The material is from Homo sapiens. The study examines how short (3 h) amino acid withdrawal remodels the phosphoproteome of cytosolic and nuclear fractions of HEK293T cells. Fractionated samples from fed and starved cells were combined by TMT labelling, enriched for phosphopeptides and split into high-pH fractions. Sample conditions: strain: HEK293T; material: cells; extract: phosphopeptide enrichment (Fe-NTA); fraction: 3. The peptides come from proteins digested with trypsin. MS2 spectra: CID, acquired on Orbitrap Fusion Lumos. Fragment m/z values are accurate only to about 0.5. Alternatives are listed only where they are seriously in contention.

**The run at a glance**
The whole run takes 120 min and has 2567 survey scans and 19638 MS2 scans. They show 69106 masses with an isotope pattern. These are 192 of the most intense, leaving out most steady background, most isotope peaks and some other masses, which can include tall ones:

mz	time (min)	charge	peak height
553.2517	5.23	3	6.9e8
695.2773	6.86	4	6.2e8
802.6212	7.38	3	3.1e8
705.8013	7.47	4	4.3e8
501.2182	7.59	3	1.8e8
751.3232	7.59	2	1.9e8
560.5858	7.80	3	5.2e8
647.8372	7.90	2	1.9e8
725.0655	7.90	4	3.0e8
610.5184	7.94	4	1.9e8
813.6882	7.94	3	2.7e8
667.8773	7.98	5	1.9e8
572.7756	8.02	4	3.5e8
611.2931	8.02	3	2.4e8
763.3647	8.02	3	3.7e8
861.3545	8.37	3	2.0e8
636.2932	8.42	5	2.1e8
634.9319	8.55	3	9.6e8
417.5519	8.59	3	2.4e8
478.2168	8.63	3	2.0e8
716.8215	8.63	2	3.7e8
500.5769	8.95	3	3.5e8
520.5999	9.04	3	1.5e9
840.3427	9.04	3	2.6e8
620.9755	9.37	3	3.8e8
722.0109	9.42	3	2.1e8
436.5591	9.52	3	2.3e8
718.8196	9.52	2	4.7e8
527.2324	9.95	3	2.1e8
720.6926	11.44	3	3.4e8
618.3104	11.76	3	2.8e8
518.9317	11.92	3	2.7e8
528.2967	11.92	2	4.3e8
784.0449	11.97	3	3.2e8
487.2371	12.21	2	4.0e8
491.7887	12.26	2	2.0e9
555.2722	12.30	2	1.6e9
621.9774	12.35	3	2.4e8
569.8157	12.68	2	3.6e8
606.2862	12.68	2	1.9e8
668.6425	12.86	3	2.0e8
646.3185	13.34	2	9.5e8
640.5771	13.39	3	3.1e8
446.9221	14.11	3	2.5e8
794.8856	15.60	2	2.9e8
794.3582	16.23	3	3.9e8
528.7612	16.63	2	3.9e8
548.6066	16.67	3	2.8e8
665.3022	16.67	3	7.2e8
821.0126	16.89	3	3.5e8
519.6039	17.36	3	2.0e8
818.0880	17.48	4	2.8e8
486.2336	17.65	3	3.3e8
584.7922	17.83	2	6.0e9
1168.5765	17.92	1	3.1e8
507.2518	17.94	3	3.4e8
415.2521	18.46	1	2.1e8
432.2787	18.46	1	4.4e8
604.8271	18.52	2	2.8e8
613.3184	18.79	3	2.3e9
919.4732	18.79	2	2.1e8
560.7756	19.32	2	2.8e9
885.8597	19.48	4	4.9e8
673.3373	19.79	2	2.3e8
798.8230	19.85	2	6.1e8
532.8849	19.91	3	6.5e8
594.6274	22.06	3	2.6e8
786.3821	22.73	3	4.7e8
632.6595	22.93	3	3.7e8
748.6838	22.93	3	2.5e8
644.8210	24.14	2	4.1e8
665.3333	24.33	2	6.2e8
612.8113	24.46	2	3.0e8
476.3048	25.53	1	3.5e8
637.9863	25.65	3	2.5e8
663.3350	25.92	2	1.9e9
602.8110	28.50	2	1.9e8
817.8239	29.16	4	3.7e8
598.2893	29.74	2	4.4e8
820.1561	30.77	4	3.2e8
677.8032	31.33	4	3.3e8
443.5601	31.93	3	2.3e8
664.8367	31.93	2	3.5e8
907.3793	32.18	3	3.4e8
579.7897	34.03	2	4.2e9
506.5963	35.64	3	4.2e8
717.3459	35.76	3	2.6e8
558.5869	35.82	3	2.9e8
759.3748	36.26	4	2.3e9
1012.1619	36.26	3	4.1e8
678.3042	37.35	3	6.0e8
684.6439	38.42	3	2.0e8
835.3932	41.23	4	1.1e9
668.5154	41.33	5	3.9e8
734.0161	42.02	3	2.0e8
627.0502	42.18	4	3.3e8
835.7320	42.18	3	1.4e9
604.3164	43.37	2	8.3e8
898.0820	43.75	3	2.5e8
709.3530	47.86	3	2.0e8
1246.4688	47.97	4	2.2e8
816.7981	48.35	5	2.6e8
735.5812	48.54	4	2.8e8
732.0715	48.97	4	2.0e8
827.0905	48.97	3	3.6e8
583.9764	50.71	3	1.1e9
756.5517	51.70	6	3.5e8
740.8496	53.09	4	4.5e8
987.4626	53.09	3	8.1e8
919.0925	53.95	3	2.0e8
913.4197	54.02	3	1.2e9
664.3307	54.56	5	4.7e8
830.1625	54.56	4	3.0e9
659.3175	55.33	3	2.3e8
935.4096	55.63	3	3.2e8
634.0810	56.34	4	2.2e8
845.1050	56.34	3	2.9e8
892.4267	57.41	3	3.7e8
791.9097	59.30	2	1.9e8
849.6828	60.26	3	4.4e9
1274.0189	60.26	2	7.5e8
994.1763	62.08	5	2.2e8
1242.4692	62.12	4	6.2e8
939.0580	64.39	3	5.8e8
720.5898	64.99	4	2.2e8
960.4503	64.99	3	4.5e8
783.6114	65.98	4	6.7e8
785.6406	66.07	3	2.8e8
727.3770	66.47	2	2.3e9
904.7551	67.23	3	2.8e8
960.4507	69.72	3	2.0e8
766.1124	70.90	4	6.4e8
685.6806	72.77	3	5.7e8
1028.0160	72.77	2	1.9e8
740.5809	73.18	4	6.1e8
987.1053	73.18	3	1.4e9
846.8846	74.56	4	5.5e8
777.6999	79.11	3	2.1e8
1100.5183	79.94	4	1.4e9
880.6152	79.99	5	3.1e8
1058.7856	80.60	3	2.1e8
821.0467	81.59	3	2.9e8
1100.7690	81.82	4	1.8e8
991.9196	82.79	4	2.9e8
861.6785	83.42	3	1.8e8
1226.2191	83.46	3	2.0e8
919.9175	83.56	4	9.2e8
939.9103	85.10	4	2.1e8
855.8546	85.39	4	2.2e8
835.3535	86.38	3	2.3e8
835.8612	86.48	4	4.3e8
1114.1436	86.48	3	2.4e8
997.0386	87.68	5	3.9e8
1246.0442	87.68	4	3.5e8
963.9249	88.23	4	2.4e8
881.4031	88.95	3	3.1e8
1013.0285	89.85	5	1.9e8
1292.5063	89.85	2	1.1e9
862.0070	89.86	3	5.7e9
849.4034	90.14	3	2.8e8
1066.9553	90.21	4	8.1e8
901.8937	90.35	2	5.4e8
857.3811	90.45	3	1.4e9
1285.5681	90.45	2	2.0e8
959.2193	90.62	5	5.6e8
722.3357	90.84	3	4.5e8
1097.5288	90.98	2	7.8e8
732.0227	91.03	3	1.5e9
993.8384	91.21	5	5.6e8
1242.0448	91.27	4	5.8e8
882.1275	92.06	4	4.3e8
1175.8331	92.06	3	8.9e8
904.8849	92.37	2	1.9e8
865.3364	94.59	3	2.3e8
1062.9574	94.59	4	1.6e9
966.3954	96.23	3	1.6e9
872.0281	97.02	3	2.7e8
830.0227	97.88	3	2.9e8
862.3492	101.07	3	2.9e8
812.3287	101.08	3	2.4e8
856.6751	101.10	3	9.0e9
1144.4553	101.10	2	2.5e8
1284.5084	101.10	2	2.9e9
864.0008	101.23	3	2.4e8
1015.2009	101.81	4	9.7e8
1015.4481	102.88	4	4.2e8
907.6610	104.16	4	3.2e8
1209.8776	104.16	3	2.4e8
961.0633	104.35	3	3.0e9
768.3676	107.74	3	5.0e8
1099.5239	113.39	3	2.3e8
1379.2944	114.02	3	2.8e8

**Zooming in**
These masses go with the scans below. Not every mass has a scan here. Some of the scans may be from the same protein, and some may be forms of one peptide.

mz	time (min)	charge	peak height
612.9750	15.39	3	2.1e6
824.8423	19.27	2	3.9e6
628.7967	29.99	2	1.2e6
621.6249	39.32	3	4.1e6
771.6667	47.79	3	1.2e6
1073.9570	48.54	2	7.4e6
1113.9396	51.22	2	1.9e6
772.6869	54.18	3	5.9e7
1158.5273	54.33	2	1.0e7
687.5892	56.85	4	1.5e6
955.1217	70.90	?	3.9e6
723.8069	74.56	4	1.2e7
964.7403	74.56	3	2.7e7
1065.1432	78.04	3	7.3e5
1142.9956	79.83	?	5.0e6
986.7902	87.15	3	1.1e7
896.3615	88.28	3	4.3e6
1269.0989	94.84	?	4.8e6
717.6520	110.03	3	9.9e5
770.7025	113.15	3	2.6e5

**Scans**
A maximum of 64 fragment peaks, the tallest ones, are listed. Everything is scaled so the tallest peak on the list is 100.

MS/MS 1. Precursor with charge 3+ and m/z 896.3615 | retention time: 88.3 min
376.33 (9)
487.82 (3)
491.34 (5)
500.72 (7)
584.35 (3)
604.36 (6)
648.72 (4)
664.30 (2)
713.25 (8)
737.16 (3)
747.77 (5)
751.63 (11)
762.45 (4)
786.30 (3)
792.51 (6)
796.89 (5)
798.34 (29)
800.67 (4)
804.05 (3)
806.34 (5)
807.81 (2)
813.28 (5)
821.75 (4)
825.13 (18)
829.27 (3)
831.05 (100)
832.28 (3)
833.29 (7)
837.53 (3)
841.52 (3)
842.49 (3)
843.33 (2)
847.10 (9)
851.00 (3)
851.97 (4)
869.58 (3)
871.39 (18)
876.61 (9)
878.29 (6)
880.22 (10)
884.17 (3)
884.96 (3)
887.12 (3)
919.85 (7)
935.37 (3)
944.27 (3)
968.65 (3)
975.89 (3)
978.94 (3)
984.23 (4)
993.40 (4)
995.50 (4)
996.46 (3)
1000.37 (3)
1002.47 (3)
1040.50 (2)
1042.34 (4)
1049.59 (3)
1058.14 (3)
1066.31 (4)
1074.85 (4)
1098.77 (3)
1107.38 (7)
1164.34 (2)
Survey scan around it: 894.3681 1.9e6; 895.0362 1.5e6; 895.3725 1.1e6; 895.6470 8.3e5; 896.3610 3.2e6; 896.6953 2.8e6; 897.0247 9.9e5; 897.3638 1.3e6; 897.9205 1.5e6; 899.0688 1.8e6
Match: [TMT6plex]-ATSS[Phospho]HFSAS[Phospho]EES[Phospho]MDFLDK[TMT6plex], probability 30%; else [TMT6plex]-ATS[Phospho]SHFSAS[Phospho]EES[Phospho]MDFLDK[TMT6plex], probability 25%; else [TMT6plex]-ATSSHFS[Phospho]AS[Phospho]EES[Phospho]MDFLDK[TMT6plex], probability 20%; else [TMT6plex]-AT[Phospho]SSHFSAS[Phospho]EES[Phospho]MDFLDK[TMT6plex], probability 10%
The fragments leave the site open.
Peak assignments (top candidate): 376.33 is y1, 491.34 is y2, 584.35 is b9-H3PO4++, 604.36 is y3, 648.72 is b10-H3PO4++, 713.25 is b11-H3PO4++, 751.63 is y4, 796.89 is b12-H3PO4++, 831.05 is y11++, 842.49 is b6-H3PO4, 919.85 is b14-H3PO4++, 993.40 is b15-H3PO4++, 1107.38 is b17-H3PO4++

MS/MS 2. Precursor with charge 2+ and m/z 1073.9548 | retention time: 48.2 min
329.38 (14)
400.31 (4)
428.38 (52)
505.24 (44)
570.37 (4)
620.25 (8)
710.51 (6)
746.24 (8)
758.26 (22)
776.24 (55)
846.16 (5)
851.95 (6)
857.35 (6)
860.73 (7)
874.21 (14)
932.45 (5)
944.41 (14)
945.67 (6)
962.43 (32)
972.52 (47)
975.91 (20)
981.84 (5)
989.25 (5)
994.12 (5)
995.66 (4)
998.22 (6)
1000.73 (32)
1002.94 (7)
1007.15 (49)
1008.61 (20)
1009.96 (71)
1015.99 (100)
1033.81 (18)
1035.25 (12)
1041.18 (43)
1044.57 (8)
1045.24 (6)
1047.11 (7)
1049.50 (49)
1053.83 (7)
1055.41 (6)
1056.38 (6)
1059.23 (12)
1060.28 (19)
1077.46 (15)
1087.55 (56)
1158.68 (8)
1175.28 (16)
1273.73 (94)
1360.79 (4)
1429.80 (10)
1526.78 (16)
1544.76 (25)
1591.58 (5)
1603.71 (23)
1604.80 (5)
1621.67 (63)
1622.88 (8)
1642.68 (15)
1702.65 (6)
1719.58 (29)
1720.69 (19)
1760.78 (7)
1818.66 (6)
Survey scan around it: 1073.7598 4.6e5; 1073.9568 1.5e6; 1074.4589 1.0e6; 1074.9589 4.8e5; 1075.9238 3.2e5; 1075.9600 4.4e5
Match: [TMT6plex]-VVPGQFDDADSS[Phospho]DSENR, probability 75%; else [TMT6plex]-VVPGQFDDADS[Phospho]SDSENR, probability 20%
The fragments leave the site open.
Peak assignments (top candidate): 329.38 is b1, 400.31 is a2, 428.38 is b2, 505.24 is y4, 620.25 is y5, 710.51 is b5, 776.24 is y7-H3PO4, 874.21 is y7, 944.41 is a7, 962.43 is y9-H3PO4, 972.52 is b7, 989.25 is y8, 1060.28 is y9, 1077.46 is y10-H3PO4, 1087.55 is b8, 1158.68 is b9, 1175.28 is y10, 1273.73 is b10, 1360.79 is b11, 1429.80 is b12-H3PO4, 1544.76 is b13-H3PO4, 1621.67 is y15-H3PO4, 1642.68 is b13, 1702.65 is y15-NH3, 1719.58 is y15, 1760.78 is b15-H3PO4, 1818.66 is y16

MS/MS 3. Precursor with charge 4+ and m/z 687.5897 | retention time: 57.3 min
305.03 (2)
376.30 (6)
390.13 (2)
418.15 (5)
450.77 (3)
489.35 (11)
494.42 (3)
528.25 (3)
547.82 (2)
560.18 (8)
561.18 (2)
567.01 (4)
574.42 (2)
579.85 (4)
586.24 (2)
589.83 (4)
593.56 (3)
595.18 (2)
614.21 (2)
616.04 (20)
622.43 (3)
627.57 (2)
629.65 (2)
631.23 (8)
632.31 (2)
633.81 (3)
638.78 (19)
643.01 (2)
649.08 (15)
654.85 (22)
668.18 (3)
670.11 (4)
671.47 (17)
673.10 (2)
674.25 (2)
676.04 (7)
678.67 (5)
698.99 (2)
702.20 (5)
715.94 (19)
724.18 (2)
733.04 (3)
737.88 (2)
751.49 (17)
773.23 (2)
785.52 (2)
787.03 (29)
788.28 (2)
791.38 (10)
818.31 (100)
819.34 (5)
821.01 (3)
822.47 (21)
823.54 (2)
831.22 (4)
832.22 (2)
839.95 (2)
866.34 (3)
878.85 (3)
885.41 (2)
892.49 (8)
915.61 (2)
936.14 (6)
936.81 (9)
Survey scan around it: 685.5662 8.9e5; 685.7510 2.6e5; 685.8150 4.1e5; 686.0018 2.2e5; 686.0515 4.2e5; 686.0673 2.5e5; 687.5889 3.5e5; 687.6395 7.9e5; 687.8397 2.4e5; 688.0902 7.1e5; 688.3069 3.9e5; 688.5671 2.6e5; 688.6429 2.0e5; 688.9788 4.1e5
Match: [TMT6plex]-VQAMQISS[Phospho]EK[TMT6plex]EEDDNEK[TMT6plex], probability 55%; else [TMT6plex]-VQAMQIS[Phospho]SEK[TMT6plex]EEDDNEK[TMT6plex], probability 30%
The fragments leave the site open.
Peak assignments (top candidate): 376.30 is y1, 528.25 is b3, 733.04 is y8++, 821.01 is b10++

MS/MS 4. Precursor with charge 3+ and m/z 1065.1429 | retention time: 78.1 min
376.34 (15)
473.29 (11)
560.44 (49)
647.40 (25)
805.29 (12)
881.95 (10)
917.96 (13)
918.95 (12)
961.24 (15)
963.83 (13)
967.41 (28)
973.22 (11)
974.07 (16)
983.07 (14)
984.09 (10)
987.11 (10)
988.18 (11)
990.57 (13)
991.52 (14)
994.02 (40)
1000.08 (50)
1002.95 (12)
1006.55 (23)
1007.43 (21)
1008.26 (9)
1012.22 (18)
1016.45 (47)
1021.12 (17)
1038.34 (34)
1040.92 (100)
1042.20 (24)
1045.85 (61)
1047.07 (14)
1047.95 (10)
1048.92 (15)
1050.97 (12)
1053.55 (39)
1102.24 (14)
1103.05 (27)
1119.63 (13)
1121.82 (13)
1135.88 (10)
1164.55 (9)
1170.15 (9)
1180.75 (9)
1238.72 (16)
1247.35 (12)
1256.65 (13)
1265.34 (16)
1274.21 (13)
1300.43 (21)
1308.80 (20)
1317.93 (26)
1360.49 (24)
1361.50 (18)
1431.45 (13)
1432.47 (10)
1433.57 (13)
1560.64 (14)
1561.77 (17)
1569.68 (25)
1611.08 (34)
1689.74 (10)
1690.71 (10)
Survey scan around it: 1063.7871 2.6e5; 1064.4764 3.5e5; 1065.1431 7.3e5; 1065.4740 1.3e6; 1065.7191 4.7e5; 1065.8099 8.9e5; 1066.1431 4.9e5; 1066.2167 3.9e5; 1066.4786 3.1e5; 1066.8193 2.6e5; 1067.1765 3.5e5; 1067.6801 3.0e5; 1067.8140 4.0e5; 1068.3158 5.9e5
Match: [TMT6plex]-FDDS[Phospho]DTEQIAEEGDDNLANSASPSK[TMT6plex], probability 65%; else [TMT6plex]-FDDSDT[Phospho]EQIAEEGDDNLANSASPSK[TMT6plex], probability 25%
The fragments leave the site open.
Peak assignments (top candidate): 376.34 is y1, 560.44 is y3, 647.40 is y4, 805.29 is y6, 881.95 is y15++, 974.07 is y17++, 990.57 is y8, 1038.34 is y18++, 1045.85 is b16++, 1053.55 is b17-H3PO4++, 1238.72 is b20++, 1247.35 is b8, 1274.21 is b21++, 1308.80 is b22-H2O++, 1317.93 is b22++, 1431.45 is b10, 1432.47 is b10 isotope, 1560.64 is b11, 1689.74 is b12, 1690.71 is b12 isotope

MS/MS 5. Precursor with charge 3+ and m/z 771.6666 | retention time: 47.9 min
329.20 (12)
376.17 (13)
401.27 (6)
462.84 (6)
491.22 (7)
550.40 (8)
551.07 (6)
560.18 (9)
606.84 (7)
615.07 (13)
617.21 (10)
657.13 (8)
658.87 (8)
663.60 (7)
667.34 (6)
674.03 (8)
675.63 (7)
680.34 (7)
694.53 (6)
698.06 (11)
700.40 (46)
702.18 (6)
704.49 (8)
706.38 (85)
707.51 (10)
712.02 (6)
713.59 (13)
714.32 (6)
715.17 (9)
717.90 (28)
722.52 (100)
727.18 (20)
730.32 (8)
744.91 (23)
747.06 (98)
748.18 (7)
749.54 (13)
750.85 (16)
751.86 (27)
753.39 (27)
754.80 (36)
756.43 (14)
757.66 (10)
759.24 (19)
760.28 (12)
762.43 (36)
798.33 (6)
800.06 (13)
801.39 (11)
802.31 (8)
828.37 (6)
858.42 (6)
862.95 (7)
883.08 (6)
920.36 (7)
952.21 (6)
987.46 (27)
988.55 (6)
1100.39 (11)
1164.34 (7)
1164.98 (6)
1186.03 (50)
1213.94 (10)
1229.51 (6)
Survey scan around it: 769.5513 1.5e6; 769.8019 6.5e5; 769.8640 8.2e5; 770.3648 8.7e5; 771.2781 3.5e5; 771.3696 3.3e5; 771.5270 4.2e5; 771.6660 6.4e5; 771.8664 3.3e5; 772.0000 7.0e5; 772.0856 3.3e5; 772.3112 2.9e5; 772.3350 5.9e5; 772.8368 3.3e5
Match: [TMT6plex]-DGLTNAGELES[Phospho]DSGS[Phospho]DK[TMT6plex], probability 60%; else [TMT6plex]-DGLTNAGELESDS[Phospho]GS[Phospho]DK[TMT6plex], probability 40%
The fragments leave the site open.
Peak assignments (top candidate): 376.17 is y1, 491.22 is y2, 560.18 is y3-H3PO4, 615.07 is b10++ or y9-H3PO4++, 617.21 is y4-H3PO4, 663.60 is y9++, 715.17 is y4, 730.32 is b5, 750.85 is b13-H3PO4++, 756.43 is b12++, 800.06 is b13++, 801.39 is b6, 828.37 is b14++, 858.42 is b7, 862.95 is b15-H3PO4++, 920.36 is b16-H3PO4++, 987.46 is b8, 988.55 is b8 isotope, 1100.39 is b9, 1229.51 is b10

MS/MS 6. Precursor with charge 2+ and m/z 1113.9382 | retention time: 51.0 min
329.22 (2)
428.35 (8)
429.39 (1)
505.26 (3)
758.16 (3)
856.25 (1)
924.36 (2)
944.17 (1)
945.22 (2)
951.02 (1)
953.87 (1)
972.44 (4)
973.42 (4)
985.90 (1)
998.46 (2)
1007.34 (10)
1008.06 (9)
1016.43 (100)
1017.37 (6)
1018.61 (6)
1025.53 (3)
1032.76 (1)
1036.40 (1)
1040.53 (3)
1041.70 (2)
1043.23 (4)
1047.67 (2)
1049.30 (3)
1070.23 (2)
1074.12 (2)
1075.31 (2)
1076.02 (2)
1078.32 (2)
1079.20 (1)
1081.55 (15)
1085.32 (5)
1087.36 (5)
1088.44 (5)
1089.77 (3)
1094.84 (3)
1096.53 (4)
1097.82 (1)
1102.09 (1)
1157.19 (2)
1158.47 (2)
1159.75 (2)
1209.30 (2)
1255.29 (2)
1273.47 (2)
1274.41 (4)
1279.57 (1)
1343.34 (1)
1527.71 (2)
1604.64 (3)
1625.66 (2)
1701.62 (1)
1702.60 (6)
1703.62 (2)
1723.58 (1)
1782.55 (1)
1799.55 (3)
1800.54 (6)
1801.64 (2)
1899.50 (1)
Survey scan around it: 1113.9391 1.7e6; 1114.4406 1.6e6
Match: [TMT6plex]-VVPGQFDDADSS[Phospho]DS[Phospho]ENR, probability 30%; else [TMT6plex]-VVPGQFDDADS[Phospho]SDS[Phospho]ENR, probability 30%; else [TMT6plex]-VVPGQFDDADS[Phospho]S[Phospho]DSENR, probability 30%
The fragments leave the site open.
Peak assignments (top candidate): 428.35 is b2, 429.39 is b2 isotope, 856.25 is y7-H3PO4, 972.44 is b7, 1087.36 is b8, 1158.47 is b9, 1527.71 is b12, 1604.64 is y14-H3PO4, 1701.62 is y15-H3PO4, 1702.60 is y14, 1703.62 is y14 isotope, 1799.55 is y15, 1800.54 is y16-H3PO4, 1801.64 is y16-H3PO4 isotope

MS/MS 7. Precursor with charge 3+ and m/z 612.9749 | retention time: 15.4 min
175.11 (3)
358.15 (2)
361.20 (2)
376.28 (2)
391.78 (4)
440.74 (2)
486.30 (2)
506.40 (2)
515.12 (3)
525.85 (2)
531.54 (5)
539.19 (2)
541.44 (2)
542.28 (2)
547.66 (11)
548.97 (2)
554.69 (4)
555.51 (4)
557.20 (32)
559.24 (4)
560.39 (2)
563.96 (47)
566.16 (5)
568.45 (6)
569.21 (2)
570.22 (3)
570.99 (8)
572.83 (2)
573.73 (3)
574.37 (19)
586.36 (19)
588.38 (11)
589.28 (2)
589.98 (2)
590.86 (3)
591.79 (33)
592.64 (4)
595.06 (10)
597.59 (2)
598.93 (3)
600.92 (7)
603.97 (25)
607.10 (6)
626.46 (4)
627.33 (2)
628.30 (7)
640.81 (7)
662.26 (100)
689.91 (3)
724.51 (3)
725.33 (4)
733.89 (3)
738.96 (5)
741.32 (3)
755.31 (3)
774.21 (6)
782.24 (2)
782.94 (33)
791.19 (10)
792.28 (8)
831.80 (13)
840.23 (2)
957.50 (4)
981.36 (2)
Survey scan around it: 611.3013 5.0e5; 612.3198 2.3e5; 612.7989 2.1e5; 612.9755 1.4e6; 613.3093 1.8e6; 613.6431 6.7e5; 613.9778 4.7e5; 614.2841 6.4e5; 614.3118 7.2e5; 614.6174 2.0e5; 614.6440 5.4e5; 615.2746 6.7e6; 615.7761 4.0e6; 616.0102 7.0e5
Match: [TMT6plex]-AGQAALSERS[Phospho]PVADR, probability 99%
Peak assignments: 175.11 is y1, 358.15 is b2, 361.20 is y3, 391.78 is y7-H3PO4++, 486.30 is b3, 557.20 is y5 or b4, 591.79 is b10-H3PO4++ or y11-H3PO4++, 628.30 is b5, 725.33 is b13-H3PO4++, 738.96 is b12++, 741.32 is b6, 782.94 is b14-H3PO4++, 831.80 is b14++, 957.50 is b8

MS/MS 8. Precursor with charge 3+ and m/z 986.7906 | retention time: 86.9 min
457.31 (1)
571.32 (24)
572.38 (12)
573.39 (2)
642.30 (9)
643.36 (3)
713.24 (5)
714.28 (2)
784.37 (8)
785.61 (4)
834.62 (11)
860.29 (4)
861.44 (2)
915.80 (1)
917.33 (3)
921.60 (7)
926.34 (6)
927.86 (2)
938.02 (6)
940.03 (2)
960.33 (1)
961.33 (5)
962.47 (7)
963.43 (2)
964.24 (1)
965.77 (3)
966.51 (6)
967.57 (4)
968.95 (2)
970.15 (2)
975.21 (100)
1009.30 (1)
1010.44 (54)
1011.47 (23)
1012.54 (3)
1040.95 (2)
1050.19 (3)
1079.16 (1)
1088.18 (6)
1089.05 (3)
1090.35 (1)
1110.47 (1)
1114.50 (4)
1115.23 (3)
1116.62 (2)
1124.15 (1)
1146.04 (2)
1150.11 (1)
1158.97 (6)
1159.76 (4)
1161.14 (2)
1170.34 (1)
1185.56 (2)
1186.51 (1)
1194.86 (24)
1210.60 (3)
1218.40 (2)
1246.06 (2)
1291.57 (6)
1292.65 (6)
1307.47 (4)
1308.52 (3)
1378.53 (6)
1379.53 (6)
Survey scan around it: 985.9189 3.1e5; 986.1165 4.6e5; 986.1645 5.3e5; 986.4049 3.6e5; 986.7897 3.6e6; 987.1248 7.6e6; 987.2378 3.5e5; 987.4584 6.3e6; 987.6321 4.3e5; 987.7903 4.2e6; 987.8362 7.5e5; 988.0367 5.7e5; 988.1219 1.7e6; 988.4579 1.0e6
Match: [TMT6plex]-NLDPDPEPPSPDS[Phospho]PTETFAAPAEVR, probability 90%; else [TMT6plex]-NLDPDPEPPSPDSPT[Phospho]ETFAAPAEVR, probability 5%
The fragments leave the site open.
Peak assignments (top candidate): 571.32 is y5, 642.30 is y6, 643.36 is y6 isotope, 713.24 is y7, 714.28 is y7 isotope, 784.37 is b5, 834.62 is y15++, 860.29 is y8, 861.44 is y8 isotope, 961.33 is y9, 975.21 is y18++, 1010.44 is b7, 1011.47 is b7 isotope, 1050.19 is b17++, 1088.18 is y20++, 1114.50 is b18-H2O++, 1158.97 is b19++, 1194.86 is b20++, 1291.57 is b10, 1292.65 is b10 isotope

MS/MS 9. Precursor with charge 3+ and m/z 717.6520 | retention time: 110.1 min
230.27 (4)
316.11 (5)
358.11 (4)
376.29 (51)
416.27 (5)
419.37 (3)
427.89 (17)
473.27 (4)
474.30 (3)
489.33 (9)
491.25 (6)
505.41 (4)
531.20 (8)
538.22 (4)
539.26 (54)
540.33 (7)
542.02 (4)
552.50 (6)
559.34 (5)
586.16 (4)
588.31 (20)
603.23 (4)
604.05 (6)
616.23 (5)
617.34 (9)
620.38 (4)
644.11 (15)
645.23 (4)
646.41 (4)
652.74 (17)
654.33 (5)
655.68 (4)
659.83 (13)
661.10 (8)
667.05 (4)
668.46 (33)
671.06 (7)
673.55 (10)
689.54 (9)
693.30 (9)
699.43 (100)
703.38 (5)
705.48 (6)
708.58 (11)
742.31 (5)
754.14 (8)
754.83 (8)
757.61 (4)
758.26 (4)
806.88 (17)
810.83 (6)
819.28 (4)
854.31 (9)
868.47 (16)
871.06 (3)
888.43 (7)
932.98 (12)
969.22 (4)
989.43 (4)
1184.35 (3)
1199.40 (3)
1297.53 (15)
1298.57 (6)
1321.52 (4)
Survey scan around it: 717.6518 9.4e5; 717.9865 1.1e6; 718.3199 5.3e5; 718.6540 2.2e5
Match: [Acetyl]-MLEDIS[Phospho]EEDIWEYK[TMT6plex], probability 99%
Peak assignments: 376.29 is y1, 416.27 is b3, 427.89 is y4++, 531.20 is b4, 539.26 is y2, 540.33 is y2 isotope, 644.11 is b5, 645.23 is b5 isotope, 668.46 is y3, 671.06 is y8++, 693.30 is b11-H3PO4++, 705.48 is y9-H3PO4++, 742.31 is b11++, 806.88 is b12++, 810.83 is y10++, 854.31 is y4, 868.47 is y11++, 888.43 is b13++, 932.98 is y12++, 989.43 is y13++, 1184.35 is b9, 1199.40 is b10-H3PO4, 1297.53 is b10, 1298.57 is b10 isotope

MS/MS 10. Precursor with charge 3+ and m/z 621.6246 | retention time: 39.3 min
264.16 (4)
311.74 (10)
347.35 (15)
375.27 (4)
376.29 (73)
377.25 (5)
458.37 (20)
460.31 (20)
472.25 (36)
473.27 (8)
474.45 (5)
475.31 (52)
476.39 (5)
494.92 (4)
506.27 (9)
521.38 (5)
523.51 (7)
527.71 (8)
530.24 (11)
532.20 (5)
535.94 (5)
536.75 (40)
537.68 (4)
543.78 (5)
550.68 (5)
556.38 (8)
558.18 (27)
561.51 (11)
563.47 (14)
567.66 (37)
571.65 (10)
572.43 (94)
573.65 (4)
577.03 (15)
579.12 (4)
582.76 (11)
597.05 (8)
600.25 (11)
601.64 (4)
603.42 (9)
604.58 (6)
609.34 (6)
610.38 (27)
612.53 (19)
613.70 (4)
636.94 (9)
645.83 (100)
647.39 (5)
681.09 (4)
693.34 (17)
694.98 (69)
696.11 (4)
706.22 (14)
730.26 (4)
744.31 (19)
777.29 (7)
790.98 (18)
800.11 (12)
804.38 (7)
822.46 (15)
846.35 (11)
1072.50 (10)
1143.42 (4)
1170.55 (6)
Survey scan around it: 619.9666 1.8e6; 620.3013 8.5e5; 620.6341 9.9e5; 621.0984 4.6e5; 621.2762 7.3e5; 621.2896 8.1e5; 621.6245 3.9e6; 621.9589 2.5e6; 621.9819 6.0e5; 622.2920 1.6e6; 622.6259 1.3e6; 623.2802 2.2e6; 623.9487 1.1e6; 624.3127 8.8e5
Match: [TMT6plex]-ESMEAS[Phospho]PEAM[Oxidation]VK[TMT6plex], probability 99%
Peak assignments: 311.74 is y3++, 347.35 is y4++, 376.29 is y1, 377.25 is y1 isotope, 458.37 is y2-NH3, 460.31 is y6++, 472.25 is b7-H3PO4++, 475.31 is y2, 476.39 is y2 isotope, 494.92 is y7-H3PO4++, 521.38 is b7++, 530.24 is y8-H3PO4++, 536.75 is b8-H3PO4++, 543.78 is y7++, 572.43 is b9-H3PO4++, 645.83 is b10-H3PO4++, 693.34 is y4, 694.98 is b10++, 706.22 is b4, 777.29 is b5, 804.38 is y5-H2O, 822.46 is y5, 846.35 is b6-H3PO4, 1072.50 is b8-H3PO4, 1143.42 is b9-H3PO4, 1170.55 is b8

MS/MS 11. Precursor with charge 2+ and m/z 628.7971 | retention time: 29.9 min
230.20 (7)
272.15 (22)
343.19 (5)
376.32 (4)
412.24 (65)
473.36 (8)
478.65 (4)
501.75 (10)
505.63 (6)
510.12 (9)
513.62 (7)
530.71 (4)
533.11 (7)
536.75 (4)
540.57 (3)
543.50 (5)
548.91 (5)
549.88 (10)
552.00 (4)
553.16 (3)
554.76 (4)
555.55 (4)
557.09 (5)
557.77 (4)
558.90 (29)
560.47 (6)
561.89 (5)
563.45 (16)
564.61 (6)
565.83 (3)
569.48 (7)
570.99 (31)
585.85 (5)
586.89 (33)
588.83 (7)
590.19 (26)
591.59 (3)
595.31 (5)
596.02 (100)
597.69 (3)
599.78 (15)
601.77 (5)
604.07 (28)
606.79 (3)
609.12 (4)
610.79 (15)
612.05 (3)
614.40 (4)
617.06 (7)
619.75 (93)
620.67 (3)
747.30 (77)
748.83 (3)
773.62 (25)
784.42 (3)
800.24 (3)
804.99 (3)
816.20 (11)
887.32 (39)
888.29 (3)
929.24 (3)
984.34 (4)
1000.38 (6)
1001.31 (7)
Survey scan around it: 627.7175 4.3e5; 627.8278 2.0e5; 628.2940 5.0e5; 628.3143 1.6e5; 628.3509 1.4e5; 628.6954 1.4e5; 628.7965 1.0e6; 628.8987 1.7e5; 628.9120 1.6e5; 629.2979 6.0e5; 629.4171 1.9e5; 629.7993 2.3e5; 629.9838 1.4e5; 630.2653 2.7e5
Match: [TMT6plex]-ISAMDAS[Phospho]PR, probability 98%
Peak assignments: 272.15 is y2, 343.19 is b1, 412.24 is y4-H3PO4 or b2-H2O, 473.36 is a3, 510.12 is y4, 614.40 is b4-H2O, 619.75 is p-H2O++, 747.30 is b5, 816.20 is y8-H3PO4, 887.32 is b7-H3PO4, 888.29 is b7-H3PO4 isotope, 984.34 is b8-H3PO4

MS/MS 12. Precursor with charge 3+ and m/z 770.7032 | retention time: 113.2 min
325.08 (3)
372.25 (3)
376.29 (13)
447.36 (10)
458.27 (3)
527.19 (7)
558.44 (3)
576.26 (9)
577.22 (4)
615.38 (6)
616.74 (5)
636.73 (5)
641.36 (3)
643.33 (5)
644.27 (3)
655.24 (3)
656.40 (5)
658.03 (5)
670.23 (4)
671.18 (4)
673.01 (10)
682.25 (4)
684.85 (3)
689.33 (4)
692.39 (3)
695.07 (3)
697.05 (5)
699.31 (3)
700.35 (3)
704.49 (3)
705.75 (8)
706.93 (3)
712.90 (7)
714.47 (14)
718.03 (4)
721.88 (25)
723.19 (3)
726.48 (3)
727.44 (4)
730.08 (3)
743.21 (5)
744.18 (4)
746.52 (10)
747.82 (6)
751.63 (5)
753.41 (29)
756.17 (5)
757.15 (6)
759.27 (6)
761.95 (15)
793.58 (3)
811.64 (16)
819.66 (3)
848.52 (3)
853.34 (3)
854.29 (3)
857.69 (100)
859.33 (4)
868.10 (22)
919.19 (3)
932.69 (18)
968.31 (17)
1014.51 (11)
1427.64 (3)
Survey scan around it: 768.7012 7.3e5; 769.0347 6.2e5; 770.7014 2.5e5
Match: [TMT6plex]-MTST[Phospho]PET[Phospho]LLEEIEAK[TMT6plex], probability 35%; else [TMT6plex]-MTS[Phospho]TPET[Phospho]LLEEIEAK[TMT6plex], probability 20%; else [TMT6plex]-MTS[Phospho]T[Phospho]PETLLEEIEAK[TMT6plex], probability 15%; else [TMT6plex]-MT[Phospho]STPET[Phospho]LLEEIEAK[TMT6plex], probability 10%
The fragments leave the site open.
Peak assignments (top candidate): 376.29 is y1, 447.36 is y2, 558.44 is y3-H2O, 576.26 is y3, 577.22 is y3 isotope, 689.33 is y4, 811.64 is b11++, 868.10 is b12++, 919.19 is b14-H3PO4++, 932.69 is b13++, 968.31 is b14++

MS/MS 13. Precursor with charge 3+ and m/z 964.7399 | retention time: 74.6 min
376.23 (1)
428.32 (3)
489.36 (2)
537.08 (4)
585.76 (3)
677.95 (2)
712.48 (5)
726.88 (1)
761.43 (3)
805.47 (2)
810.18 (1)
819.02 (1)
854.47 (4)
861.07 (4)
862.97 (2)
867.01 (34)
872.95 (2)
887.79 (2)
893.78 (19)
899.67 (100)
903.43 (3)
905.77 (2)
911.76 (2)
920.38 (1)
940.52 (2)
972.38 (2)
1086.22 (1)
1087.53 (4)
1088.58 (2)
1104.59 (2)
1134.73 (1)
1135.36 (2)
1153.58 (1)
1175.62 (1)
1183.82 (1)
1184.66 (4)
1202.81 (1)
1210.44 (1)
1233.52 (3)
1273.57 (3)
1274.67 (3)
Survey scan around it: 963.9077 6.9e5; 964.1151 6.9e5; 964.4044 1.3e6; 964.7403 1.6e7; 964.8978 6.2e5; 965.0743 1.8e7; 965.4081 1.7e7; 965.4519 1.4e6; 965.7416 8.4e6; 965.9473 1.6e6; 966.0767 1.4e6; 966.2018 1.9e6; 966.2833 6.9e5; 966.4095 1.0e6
Match: [TMT6plex]-VVPGQFDDADS[Phospho]S[Phospho]DS[Phospho]ENRDLK[TMT6plex], probability 99%
Peak assignments: 428.32 is b2, 537.08 is y7-H3PO4++, 585.76 is y7++, 761.43 is y10-H3PO4++, 854.47 is y12-H3PO4++, 903.43 is y12++, 1087.53 is b8, 1088.58 is b8 isotope, 1273.57 is b10, 1274.67 is b10 isotope

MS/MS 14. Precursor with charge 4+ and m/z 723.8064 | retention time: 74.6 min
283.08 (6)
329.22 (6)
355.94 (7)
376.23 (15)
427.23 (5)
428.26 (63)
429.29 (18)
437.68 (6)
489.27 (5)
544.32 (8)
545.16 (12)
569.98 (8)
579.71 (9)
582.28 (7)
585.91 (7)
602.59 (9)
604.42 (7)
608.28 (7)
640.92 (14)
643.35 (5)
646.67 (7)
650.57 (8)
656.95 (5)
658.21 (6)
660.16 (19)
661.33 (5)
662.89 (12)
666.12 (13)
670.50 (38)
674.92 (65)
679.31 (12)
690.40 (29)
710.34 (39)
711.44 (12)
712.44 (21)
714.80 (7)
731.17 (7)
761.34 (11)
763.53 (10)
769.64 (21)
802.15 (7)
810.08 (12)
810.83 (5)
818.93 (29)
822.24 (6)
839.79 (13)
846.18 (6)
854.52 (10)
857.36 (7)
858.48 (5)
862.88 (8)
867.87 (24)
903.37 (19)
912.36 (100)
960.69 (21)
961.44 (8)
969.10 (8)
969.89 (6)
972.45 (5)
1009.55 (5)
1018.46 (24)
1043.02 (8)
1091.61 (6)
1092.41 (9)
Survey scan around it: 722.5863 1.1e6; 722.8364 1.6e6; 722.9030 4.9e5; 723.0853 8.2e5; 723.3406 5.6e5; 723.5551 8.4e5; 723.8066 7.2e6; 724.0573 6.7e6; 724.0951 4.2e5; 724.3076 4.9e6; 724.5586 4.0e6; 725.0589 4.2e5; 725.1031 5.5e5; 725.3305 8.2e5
The same neutral mass as scan 13, in a different charge state and at about the same time. Shared peaks include scan 13's b2, y7++ and y12++.
Match: [TMT6plex]-VVPGQFDDADS[Phospho]S[Phospho]DS[Phospho]ENRDLK[TMT6plex], probability 95%
Peak assignments: 329.22 is b1, 376.23 is y1, 428.26 is b2, 429.29 is b2 isotope, 437.68 is y5++, 489.27 is y2, 582.28 is b4, 585.91 is y7++, 602.59 is y12+++, 604.42 is y3, 643.35 is y8++, 679.31 is y14+++, 710.34 is b5, 711.44 is b5 isotope, 761.34 is y10-H3PO4++, 810.08 is y10++, 818.93 is y11-H3PO4++, 854.52 is y12-H3PO4++, 867.87 is y11++, 903.37 is y12++, 912.36 is y13-H3PO4++, 960.69 is y13++ or b15-H3PO4++, 972.45 is b7, 1018.46 is y14++, 1043.02 is y15-H3PO4++

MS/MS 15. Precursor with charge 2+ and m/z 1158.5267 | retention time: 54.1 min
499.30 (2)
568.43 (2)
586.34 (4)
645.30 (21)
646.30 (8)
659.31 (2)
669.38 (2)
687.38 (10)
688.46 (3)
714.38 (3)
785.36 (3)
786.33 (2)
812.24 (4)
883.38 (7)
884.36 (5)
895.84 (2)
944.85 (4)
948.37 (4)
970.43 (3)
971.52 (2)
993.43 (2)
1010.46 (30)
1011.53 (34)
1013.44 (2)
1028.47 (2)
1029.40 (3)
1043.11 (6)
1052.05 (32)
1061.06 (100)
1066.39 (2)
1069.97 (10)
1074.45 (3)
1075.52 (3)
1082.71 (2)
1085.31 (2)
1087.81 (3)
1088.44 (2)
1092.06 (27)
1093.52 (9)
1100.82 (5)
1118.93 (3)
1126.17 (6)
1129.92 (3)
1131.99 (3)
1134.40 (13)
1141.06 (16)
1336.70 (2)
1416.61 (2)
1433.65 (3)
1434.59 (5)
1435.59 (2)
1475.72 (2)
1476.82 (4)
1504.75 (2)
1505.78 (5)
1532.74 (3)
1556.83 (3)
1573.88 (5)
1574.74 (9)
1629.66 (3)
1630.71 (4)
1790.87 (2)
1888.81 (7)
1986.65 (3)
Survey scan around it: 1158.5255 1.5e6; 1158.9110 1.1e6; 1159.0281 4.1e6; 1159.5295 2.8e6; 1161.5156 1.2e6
Match: [TMT6plex]-TPASTPVSGT[Phospho]PQAS[Phospho]PMIER, probability 90%; else [TMT6plex]-TPASTPVS[Phospho]GTPQAS[Phospho]PMIER, probability 5%
The fragments leave the site open.
Peak assignments (top candidate): 499.30 is b3, 568.43 is b4-H2O, 586.34 is b4, 645.30 is y5, 646.30 is y5 isotope, 669.38 is b5-H2O, 687.38 is b5, 688.46 is b5 isotope, 714.38 is y6-H3PO4, 785.36 is y7-H3PO4, 786.33 is y7-H3PO4 isotope, 812.24 is y6, 883.38 is y7, 884.36 is y7 isotope, 895.84 is y17-H3PO4++, 970.43 is b8, 971.52 is b8 isotope, 1010.46 is y9-H3PO4, 1011.53 is y8, 1434.59 is y13-H3PO4, 1435.59 is y13-H3PO4 isotope, 1476.82 is a13, 1504.75 is b13, 1532.74 is y13, 1573.88 is b14-H3PO4, 1629.66 is y14, 1790.87 is y17-H3PO4, 1888.81 is y17

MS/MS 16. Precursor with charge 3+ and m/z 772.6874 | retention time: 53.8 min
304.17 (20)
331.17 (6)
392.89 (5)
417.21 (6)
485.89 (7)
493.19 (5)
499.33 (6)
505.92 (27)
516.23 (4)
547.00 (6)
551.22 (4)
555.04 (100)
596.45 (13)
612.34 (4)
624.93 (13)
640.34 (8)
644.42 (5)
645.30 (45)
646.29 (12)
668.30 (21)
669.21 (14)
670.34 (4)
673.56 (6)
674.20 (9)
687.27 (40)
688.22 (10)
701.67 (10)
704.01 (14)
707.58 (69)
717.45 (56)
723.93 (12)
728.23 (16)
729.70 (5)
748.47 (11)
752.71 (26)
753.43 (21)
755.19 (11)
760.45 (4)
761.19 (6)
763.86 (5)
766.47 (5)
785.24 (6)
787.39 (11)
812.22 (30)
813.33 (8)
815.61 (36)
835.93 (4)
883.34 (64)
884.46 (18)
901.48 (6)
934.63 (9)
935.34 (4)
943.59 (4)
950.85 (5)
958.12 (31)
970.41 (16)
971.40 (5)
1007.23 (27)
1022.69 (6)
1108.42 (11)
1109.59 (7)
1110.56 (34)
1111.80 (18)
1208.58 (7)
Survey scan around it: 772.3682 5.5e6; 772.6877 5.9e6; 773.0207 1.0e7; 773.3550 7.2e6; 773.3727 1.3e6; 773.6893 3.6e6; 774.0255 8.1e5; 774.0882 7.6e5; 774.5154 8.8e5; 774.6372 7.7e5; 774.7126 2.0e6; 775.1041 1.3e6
Same neutral mass as scan 15, at another charge and at about the same time. Recurring here: that scan's b3, b5, b8 and y6.
Match: [TMT6plex]-TPASTPVSGT[Phospho]PQAS[Phospho]PMIER, probability 98%
Peak assignments: 304.17 is y2, 331.17 is b1, 417.21 is y3, 499.33 is b3, 555.04 is y9++, 624.93 is y11-H3PO4++, 645.30 is y5 or y10++, 668.30 is b12-H3PO4++ or y12-H3PO4++, 674.20 is y11++, 687.27 is b5, 688.22 is b5 isotope, 704.01 is b13-H3PO4++, 717.45 is b12++ or y12++, 752.71 is b13++, 785.24 is y7-H3PO4, 787.39 is b14-H3PO4++, 812.22 is y6, 813.33 is y6 isotope, 815.61 is y14++, 835.93 is b15-H3PO4++, 883.34 is y7 or b7, 901.48 is b16-H3PO4++, 958.12 is b17-H3PO4++, 970.41 is b8, 971.40 is b8 isotope, 1007.23 is b17++, 1022.69 is b18-H3PO4++, 1108.42 is y9, 1109.59 is y9 isotope, 1110.56 is b10-H3PO4, 1208.58 is b10

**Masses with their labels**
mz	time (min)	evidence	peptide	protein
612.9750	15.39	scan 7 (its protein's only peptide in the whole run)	[TMT6plex]-AGQAALSERS[Phospho]PVADR	TTC3 (rests on one peptide)
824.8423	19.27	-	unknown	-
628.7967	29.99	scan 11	[TMT6plex]-ISAMDAS[Phospho]PR	PIKFYVE
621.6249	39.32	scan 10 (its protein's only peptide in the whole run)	[TMT6plex]-ESMEAS[Phospho]PEAM[Oxidation]VK[TMT6plex]	MAP7D3 (rests on one peptide)
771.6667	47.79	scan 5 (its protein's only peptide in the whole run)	[TMT6plex]-DGLTNAGELES[Phospho]DSGS[Phospho]DK[TMT6plex] (site uncertain)	BMI1 (rests on one peptide)
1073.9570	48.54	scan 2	[TMT6plex]-VVPGQFDDADSS[Phospho]DSENR (site uncertain)	RIOK1
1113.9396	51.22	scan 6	[TMT6plex]-VVPGQFDDADSS[Phospho]DS[Phospho]ENR (site uncertain)	RIOK1
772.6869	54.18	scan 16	[TMT6plex]-TPASTPVSGT[Phospho]PQAS[Phospho]PMIER	BAIAP2L1
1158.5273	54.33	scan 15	[TMT6plex]-TPASTPVSGT[Phospho]PQAS[Phospho]PMIER (site uncertain)	BAIAP2L1
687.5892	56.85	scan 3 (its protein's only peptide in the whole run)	[TMT6plex]-VQAMQISS[Phospho]EK[TMT6plex]EEDDNEK[TMT6plex] (site uncertain)	CDV3 (rests on one peptide)
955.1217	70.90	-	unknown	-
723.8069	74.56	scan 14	[TMT6plex]-VVPGQFDDADS[Phospho]S[Phospho]DS[Phospho]ENRDLK[TMT6plex]	RIOK1
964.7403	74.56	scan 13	[TMT6plex]-VVPGQFDDADS[Phospho]S[Phospho]DS[Phospho]ENRDLK[TMT6plex]	RIOK1
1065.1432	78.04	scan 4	[TMT6plex]-FDDS[Phospho]DTEQIAEEGDDNLANSASPSK[TMT6plex] (site uncertain)	PIKFYVE
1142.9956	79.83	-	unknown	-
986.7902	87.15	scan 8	[TMT6plex]-NLDPDPEPPSPDS[Phospho]PTETFAAPAEVR (site uncertain)	SPINDOC
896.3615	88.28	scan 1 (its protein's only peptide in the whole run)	[TMT6plex]-ATSS[Phospho]HFSAS[Phospho]EES[Phospho]MDFLDK[TMT6plex] (site uncertain)	ZMYND8 (rests on one peptide)
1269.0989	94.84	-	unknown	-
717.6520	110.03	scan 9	[Acetyl]-MLEDIS[Phospho]EEDIWEYK[TMT6plex]	DCLRE1A
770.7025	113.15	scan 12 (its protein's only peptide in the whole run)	[TMT6plex]-MTST[Phospho]PET[Phospho]LLEEIEAK[TMT6plex] (only a guess)	UPF3B, if the peptide is right (rests on one peptide)

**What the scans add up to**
- Scans 2, 6, 13 and 14: 2 peptides of Serine/threonine-protein kinase RIO1 (RIOK1, Q9BRS2). These scans cover residues 11-30 of its 568 residues.
- Scans 4 and 11: 2 peptides of 1-phosphatidylinositol 3-phosphate 5-kinase (PIKFYVE, Q9Y2I7). These scans cover residues 472-496 and 1538-1546 of its 2098 residues.